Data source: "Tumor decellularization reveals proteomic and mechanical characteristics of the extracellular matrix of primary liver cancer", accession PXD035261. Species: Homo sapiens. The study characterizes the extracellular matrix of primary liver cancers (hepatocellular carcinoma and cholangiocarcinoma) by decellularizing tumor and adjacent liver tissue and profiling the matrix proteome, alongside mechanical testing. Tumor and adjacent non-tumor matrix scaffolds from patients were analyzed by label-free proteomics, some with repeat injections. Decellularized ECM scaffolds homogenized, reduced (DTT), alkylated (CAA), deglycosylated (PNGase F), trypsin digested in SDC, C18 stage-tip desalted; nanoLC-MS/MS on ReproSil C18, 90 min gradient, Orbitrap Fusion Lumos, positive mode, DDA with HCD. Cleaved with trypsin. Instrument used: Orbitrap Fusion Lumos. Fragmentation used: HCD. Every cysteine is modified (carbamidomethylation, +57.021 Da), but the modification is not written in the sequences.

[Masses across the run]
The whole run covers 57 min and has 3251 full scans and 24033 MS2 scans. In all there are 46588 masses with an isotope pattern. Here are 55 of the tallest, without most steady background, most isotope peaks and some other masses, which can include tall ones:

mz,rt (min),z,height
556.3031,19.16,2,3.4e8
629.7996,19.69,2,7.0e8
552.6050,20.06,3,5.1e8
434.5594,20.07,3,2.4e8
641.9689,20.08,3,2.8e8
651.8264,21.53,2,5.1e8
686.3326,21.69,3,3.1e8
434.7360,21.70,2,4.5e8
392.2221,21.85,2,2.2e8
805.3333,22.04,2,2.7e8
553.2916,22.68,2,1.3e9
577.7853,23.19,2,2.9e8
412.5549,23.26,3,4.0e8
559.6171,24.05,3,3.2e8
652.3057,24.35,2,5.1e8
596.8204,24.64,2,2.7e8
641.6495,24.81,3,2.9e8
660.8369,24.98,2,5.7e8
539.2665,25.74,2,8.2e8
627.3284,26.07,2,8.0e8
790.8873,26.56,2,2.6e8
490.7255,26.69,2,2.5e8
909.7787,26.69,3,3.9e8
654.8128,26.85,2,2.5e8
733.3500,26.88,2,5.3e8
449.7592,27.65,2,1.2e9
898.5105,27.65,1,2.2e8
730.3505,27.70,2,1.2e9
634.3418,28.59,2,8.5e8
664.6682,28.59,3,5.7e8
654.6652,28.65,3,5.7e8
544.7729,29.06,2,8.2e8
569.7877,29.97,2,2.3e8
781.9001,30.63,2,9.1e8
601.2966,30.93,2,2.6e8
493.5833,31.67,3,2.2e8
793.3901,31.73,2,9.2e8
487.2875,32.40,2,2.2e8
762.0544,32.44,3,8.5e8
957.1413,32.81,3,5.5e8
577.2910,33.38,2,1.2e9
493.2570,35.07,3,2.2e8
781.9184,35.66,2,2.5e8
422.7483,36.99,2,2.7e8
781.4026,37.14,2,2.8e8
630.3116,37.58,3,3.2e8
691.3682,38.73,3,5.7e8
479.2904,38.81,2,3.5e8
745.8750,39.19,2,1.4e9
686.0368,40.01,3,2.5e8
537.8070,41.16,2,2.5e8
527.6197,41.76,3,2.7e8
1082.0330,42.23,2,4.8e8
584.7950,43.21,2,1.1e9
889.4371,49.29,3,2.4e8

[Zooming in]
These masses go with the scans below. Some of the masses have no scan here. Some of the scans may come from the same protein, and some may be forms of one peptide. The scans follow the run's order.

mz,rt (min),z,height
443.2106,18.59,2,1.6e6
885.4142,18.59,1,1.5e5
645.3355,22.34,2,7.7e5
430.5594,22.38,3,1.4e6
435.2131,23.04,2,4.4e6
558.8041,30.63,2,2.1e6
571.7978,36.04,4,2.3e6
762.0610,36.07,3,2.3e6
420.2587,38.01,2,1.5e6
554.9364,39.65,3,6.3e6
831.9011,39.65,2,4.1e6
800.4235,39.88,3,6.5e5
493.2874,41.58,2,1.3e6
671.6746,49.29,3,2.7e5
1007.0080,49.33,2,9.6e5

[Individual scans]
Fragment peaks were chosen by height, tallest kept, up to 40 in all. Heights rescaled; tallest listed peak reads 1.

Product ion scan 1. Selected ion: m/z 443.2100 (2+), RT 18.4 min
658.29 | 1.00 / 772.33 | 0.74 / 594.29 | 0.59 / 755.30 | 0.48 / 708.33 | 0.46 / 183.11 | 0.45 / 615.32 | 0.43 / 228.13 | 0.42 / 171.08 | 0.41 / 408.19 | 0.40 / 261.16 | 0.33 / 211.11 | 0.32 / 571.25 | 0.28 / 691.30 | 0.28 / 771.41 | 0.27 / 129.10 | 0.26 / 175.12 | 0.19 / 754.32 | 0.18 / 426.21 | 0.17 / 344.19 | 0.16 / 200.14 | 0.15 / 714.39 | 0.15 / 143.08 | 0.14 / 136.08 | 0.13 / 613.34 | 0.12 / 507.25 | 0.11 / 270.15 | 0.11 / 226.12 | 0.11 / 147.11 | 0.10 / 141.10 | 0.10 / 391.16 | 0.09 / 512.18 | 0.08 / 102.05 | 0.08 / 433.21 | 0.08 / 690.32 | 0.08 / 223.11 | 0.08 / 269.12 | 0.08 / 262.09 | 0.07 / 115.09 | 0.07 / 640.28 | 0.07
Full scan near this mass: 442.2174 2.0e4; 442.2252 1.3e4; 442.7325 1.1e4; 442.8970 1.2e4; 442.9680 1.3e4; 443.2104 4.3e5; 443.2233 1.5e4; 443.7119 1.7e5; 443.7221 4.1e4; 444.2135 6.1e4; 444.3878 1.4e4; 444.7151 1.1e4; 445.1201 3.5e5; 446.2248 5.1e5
Identified fragments:
129.10 y1-H2O
136.08 imm Y
147.11 y1
200.14 a2
211.11 b2-NH3
228.13 b2
261.16 y2
262.09 int(M(+15.99)N)
344.19 y3-CH4SO
391.16 y3-NH3
408.19 y3
507.25 y4-CH4SO
512.18 int(NSYM(+15.99))
571.25 y4
594.29 y5-CH4SO
640.28 y5-H2O
658.29 y5
708.33 y6-CH4SO
754.32 y6-H2O
755.30 y6-NH3
772.33 y6
Best candidate: LNSYM(+15.99)NK
Probability: 99%
Could also be: -
Protein: Collagen alpha-3(VI) chain (COL6A3, P12111)

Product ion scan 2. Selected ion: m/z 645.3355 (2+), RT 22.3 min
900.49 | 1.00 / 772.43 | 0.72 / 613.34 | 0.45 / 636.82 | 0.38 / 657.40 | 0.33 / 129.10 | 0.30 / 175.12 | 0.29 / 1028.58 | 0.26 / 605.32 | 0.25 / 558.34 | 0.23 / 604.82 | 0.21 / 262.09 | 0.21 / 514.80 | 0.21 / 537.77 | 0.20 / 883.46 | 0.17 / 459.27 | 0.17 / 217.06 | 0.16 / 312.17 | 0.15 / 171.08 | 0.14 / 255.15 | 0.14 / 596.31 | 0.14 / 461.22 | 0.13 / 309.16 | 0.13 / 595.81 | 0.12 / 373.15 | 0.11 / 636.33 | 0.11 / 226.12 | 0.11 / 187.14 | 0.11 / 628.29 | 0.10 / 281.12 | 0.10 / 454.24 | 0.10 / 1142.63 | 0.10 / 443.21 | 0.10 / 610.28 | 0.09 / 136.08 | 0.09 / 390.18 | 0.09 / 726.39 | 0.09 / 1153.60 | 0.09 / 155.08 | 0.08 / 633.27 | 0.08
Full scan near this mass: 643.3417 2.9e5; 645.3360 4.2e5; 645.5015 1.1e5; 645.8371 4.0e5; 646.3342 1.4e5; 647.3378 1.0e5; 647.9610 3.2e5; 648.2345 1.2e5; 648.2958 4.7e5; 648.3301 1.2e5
Identified fragments:
175.12 y1
262.09 b2
373.15 b3-NH3
390.18 b3
454.24 b4-CH4SO
459.27 y4
514.80 y9(2+)
558.34 y5
613.34 p-CH4SO(2+)
633.27 b5
636.33 p-H2O(2+)
636.82 p-NH3(2+)
657.40 y6
772.43 y7
883.46 y8-NH3
900.49 y8
1028.58 y9
1142.63 y10
Best candidate: M(+15.99)NKQDVVNAVR
Probability: 99%
Could also be: -
Protein: Collagen alpha-3(VI) chain (COL6A3, P12111)

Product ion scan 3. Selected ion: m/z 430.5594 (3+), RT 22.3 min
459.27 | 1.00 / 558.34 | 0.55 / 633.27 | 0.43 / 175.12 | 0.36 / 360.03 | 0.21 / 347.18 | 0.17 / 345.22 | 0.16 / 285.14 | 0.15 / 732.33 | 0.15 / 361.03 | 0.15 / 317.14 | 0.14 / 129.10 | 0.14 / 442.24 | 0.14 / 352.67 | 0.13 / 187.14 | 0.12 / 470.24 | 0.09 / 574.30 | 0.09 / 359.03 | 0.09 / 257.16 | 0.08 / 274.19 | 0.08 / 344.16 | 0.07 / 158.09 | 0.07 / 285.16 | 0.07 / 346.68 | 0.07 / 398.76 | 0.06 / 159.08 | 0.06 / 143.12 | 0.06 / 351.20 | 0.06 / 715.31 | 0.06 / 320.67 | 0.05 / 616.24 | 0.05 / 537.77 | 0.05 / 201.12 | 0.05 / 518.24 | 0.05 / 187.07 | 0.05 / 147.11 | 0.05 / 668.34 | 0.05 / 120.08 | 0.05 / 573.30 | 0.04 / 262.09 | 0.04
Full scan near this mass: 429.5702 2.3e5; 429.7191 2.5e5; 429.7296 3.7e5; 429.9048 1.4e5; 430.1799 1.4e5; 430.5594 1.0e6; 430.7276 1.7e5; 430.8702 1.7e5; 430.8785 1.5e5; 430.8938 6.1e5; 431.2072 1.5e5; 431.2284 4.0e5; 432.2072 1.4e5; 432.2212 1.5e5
The same neutral mass as scan 2, at another charge and at about the same time. The peaks in common include scan 2's b2, b5, y1, y4 and y5.
Identified fragments:
158.09 y1-NH3
175.12 y1
257.16 y2-NH3
262.09 b2
274.19 y2
285.16 int(VNA)
317.14 b5(2+)
345.22 y3
442.24 y4-NH3
459.27 y4
518.24 b4
558.34 y5
616.24 b5-NH3
633.27 b5
668.34 b6-CH4SO
715.31 b6-NH3
732.33 b6
Best candidate: M(+15.99)NKQDVVNAVR
Probability: 99%
Could also be: -
Protein: Collagen alpha-3(VI) chain (COL6A3, P12111)

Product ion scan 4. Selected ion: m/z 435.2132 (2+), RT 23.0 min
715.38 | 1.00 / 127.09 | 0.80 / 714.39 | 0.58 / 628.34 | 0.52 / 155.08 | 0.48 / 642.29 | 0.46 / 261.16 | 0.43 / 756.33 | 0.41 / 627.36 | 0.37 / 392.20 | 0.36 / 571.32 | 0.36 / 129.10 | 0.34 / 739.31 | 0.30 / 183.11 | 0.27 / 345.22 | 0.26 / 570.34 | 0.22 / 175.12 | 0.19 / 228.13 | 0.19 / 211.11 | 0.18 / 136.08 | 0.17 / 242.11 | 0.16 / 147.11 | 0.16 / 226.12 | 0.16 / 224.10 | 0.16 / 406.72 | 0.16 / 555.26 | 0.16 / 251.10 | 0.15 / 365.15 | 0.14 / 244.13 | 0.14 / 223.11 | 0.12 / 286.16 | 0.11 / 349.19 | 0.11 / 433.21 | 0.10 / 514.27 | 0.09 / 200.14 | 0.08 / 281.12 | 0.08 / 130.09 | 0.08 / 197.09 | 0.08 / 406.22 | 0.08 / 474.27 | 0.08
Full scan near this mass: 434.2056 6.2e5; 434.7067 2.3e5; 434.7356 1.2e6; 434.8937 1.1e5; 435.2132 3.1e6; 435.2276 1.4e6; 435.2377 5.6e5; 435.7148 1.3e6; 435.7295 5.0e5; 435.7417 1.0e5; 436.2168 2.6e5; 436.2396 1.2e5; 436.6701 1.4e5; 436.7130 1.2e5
Compared with scan 1, this peptide measures about 15.99 Da lighter. Recurring here: that scan's b2, y1 and y2. Moved by the same mass: that scan's y3 to 392.20, y4 to 555.26, y5 to 642.29, y6 to 756.33.
Identified fragments:
129.10 y1-H2O
130.09 y1-NH3
136.08 imm Y
147.11 y1
200.14 a2
211.11 b2-NH3
228.13 b2
244.13 y2-NH3
261.16 y2
365.15 int(NSY)
392.20 y3
555.26 y4
642.29 y5
739.31 y6-NH3
756.33 y6
Best candidate: LNSYMNK
Probability: 99%
Could also be: -
Protein: Collagen alpha-3(VI) chain (COL6A3, P12111)

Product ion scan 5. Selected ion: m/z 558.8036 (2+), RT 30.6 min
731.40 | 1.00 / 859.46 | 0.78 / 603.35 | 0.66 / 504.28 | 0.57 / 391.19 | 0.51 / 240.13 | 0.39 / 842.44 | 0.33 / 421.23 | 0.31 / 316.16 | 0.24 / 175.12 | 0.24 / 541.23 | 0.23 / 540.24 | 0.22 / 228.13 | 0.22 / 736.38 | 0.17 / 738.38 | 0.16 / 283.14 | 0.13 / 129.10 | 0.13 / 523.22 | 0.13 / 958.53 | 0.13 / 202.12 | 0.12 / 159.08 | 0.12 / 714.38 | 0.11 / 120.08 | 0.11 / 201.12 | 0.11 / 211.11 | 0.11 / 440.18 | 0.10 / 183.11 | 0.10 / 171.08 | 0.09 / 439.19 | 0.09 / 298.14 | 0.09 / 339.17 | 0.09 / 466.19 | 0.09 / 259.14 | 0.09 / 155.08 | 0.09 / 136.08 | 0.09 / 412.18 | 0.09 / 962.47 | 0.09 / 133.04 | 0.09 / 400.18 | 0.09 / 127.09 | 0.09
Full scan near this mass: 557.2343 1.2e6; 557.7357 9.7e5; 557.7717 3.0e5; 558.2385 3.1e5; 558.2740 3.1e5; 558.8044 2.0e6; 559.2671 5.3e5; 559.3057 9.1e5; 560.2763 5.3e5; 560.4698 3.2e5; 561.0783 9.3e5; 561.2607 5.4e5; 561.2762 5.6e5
Identified fragments:
159.08 b2
175.12 y1
183.11 int(TV-H2O)
201.12 int(TV)
228.13 int(VQ)
240.13 b3-H2O
391.19 y3
421.23 y7-H2O(2+)
504.28 y4
603.35 y5
714.38 y6-NH3
731.40 y6
842.44 y7-NH3
859.46 y7
958.53 y8
Best candidate: GTVQQVISER
Probability: 99%
Could also be: -
Protein: Collagen alpha-3(VI) chain (COL6A3, P12111)

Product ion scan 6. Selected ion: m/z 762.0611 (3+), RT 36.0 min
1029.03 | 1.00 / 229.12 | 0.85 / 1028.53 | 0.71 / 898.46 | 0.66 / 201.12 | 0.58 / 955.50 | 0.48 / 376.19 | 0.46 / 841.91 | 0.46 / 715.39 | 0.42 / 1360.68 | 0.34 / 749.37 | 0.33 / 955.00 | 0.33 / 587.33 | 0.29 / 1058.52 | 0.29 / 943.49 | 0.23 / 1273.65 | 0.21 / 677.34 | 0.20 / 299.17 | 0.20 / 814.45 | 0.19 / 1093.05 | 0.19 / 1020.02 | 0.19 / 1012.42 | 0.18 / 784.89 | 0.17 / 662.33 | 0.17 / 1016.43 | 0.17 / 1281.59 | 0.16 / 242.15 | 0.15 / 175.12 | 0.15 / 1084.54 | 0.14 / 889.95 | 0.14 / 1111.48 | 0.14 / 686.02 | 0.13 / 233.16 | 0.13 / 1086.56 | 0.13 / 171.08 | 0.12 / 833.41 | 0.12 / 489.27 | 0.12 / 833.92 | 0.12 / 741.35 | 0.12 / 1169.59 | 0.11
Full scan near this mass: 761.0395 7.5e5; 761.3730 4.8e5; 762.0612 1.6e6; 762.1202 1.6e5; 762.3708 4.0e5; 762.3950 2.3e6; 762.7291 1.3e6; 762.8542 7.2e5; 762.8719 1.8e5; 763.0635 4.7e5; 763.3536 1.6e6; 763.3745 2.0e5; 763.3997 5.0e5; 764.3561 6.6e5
Identified fragments:
175.12 y1
201.12 a2
229.12 b2
299.17 int(LNA)
376.19 b3
489.27 b4
587.33 y5
686.02 y18(3+)
715.39 y6
749.37 y13(2+)
784.89 y14(2+)
814.45 y7
833.41 y15-NH3(2+)
841.91 y15(2+)
889.95 y16-NH3(2+)
898.46 y16(2+)
943.49 y8
955.00 y17(2+)
955.50 y17(2+)+i
1020.02 y18-NH3(2+)
1028.53 y18(2+)
1029.03 y18(2+)+i
1058.52 y9
1084.54 y19-NH3(2+)
1093.05 y19(2+)
1169.59 y10-NH3
1273.65 y11
1360.68 y12
Best candidate: VEFLLNAHSSKDEVQNAVQR
Probability: 99%
Could also be: -
Protein: Collagen alpha-3(VI) chain (COL6A3, P12111)

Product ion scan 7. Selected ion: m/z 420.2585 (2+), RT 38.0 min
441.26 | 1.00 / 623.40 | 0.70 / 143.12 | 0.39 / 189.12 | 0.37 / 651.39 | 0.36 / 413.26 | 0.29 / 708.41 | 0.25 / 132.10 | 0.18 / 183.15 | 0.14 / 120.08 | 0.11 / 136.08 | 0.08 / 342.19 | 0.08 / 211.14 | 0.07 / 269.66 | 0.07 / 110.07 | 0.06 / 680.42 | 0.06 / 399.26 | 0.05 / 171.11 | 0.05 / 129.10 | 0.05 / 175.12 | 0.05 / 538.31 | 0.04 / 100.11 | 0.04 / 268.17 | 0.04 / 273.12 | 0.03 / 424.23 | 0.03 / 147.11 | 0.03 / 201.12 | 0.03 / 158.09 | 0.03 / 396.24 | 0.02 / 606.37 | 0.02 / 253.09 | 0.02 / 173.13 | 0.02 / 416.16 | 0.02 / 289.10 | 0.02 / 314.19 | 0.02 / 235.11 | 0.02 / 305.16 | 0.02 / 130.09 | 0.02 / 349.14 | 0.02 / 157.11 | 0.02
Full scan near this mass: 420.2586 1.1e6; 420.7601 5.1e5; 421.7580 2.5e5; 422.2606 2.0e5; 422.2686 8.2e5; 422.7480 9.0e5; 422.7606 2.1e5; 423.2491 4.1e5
Identified fragments:
132.10 y1
171.11 y2-H2O
183.15 int(PI-CO)
189.12 y2
211.14 int(PI)
268.17 int(AVP)
269.66 b6(2+)
314.19 a4
342.19 b4
399.26 y4
413.26 a5
424.23 b5-NH3
441.26 b5
538.31 b6
623.40 a7
651.39 b7
680.42 a8
708.41 b8
Best candidate: RGGAVPIGI
Probability: 99%
Could also be: -
Protein: Collagen alpha-3(VI) chain (COL6A3, P12111)

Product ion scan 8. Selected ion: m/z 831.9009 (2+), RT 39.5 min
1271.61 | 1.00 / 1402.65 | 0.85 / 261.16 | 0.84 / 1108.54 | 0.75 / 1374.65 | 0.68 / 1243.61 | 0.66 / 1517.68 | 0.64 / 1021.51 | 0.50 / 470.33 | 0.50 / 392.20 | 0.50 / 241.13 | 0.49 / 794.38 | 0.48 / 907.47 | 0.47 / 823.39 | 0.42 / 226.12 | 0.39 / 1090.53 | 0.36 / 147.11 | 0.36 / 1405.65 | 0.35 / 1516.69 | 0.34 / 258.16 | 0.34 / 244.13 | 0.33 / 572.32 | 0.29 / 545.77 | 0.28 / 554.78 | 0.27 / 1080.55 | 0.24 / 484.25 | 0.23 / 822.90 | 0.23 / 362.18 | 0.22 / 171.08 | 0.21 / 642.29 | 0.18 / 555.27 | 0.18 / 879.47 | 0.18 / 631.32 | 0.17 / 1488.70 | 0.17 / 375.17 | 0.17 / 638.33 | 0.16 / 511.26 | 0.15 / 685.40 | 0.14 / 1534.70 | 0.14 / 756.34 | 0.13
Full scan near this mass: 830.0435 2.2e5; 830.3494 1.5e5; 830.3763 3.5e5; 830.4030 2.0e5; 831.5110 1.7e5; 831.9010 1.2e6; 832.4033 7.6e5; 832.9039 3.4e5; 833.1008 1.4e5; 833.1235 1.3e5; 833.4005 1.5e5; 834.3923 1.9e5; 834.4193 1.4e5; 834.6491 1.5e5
Compared with scan 4, this peptide measures about 793.38 Da heavier. Recurring here: scan 4's y1, y2, y3, y5 and y6. Moved by the same mass: scan 4's b2 to 1021.51 (b8 here).
Identified fragments:
147.11 y1
241.13 b2-NH3
244.13 y2-NH3
258.16 b2
261.16 y2
375.17 y3-NH3
392.20 y3
484.25 b4
511.26 b8(2+)
545.77 b9-H2O(2+)
554.78 b9(2+)
631.32 b5
642.29 y5
756.34 y6
794.38 b6
822.90 p-H2O(2+)
823.39 p-NH3(2+)
879.47 a7
907.47 b7
1021.51 b8
1080.55 a9
1090.53 b9-H2O
1108.54 b9
1243.61 a10
1271.61 b10
1374.65 a11
1402.65 b11
1405.65 y11
1488.70 a12
1516.69 b12
Best candidate: TRPEFYLNSYMNK
Probability: 99%
Could also be: -
Protein: Collagen alpha-3(VI) chain (COL6A3, P12111)

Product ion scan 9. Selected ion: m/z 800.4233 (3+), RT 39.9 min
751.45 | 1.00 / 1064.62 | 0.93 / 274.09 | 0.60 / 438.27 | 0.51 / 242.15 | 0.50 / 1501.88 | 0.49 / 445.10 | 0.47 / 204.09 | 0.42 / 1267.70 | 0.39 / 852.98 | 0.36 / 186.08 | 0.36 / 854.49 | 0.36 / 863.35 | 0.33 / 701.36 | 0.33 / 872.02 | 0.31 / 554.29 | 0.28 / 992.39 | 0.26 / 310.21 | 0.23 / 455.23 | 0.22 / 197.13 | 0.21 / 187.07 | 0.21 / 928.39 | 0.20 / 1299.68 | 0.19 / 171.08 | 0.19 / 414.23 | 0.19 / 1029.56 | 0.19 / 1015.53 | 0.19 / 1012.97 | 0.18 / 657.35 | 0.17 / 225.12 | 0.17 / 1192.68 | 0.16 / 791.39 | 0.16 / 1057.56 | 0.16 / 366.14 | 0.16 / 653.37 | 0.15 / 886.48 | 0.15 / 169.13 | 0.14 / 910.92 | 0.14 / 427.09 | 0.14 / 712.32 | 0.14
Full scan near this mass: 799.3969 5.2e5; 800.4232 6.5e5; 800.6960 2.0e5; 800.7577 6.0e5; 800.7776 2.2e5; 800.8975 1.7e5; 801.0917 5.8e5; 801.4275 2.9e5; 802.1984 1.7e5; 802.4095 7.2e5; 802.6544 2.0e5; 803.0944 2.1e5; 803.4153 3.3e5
Identified fragments: no assignments
Best candidate: no peptide assigned

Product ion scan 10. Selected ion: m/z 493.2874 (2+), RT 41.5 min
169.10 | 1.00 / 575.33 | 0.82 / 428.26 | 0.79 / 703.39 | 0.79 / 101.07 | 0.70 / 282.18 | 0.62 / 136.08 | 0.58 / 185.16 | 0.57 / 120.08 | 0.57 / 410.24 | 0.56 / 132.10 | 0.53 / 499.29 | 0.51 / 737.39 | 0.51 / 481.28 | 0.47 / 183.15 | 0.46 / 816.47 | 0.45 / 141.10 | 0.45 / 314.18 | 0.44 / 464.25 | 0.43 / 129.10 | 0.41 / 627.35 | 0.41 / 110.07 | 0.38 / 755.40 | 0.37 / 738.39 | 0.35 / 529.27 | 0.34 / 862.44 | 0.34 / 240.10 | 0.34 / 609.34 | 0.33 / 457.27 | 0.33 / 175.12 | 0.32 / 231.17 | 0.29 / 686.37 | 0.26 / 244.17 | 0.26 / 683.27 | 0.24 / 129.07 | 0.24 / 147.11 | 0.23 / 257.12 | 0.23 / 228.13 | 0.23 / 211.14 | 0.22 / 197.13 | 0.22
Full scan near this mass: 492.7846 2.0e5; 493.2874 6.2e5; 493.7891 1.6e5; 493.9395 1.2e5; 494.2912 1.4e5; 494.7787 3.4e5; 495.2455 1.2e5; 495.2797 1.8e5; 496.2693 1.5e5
Identified fragments:
101.07 a1
132.10 y1
231.17 y2
481.28 b5-H2O
499.29 b5
609.34 b6-H2O
627.35 b6
737.39 b7-H2O
755.40 b7
Best candidate: QLGTVQQVI
Probability: 99%
Could also be: -
Protein: Collagen alpha-3(VI) chain (COL6A3, P12111)

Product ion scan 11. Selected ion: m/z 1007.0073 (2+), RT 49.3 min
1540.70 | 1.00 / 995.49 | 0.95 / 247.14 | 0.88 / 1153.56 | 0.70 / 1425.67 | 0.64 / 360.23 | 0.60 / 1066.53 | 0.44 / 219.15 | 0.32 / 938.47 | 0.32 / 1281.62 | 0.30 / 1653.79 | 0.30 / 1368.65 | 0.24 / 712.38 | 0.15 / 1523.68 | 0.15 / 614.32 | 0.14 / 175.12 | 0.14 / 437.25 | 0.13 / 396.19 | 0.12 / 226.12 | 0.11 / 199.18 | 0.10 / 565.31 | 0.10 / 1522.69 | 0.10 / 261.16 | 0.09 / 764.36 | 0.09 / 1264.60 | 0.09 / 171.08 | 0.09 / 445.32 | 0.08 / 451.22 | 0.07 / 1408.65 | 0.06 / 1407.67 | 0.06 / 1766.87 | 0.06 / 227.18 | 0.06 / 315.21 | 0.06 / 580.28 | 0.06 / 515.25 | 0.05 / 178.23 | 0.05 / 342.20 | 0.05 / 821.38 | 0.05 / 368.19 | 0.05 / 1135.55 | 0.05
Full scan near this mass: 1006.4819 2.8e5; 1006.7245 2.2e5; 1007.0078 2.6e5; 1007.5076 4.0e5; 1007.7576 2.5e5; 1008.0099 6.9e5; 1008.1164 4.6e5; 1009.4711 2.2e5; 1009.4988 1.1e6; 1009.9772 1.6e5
Identified fragments:
175.12 y1
199.18 int(LI-CO)
219.15 a2
226.12 int(AGP)
227.18 int(LI)
247.14 b2
261.16 int(FL)
342.20 int(LID)
360.23 b3
437.25 y3
565.31 y4
712.38 y5
764.36 int(PEFQYV)
938.47 y7
995.49 y8
1066.53 y9
1135.55 y10-H2O
1153.56 y10
1264.60 y11-NH3
1281.62 y11
1368.65 y12
1407.67 y13-H2O
1408.65 y13-NH3
1425.67 y13
1522.69 y14-H2O
1523.68 y14-NH3
1540.70 y14
1653.79 y15
1766.87 y16
Best candidate: VFLIDGSQSAGPEFQYVR
Probability: 99%
Could also be: -
Protein: Collagen alpha-3(VI) chain (COL6A3, P12111)

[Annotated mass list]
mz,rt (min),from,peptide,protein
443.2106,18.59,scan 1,LNSYM(+15.99)NK,COL6A3
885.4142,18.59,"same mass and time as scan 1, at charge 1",LNSYM(+15.99)NK,COL6A3
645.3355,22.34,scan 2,M(+15.99)NKQDVVNAVR,COL6A3
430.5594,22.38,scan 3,M(+15.99)NKQDVVNAVR,COL6A3
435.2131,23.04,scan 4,LNSYMNK,COL6A3
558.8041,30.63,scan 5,GTVQQVISER,COL6A3
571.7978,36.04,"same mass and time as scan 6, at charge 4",VEFLLNAHSSKDEVQNAVQR,COL6A3
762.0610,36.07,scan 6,VEFLLNAHSSKDEVQNAVQR,COL6A3
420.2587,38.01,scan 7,RGGAVPIGI,COL6A3
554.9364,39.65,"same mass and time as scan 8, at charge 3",TRPEFYLNSYMNK,COL6A3
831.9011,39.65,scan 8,TRPEFYLNSYMNK,COL6A3
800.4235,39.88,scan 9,no label,-
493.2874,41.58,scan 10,QLGTVQQVI,COL6A3
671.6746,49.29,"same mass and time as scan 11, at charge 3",VFLIDGSQSAGPEFQYVR,COL6A3
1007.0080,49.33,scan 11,VFLIDGSQSAGPEFQYVR,COL6A3

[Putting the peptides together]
- Scans 1, 2, 3, 4, 5, 6, 7, 8, 10 and 11: 8 peptides of Collagen alpha-3(VI) chain (COL6A3, P12111). These scans cover residues 1076-1096, 1157-1165, 1193-1204, 1235-1252 and 1282-1301 of its 3177 residues.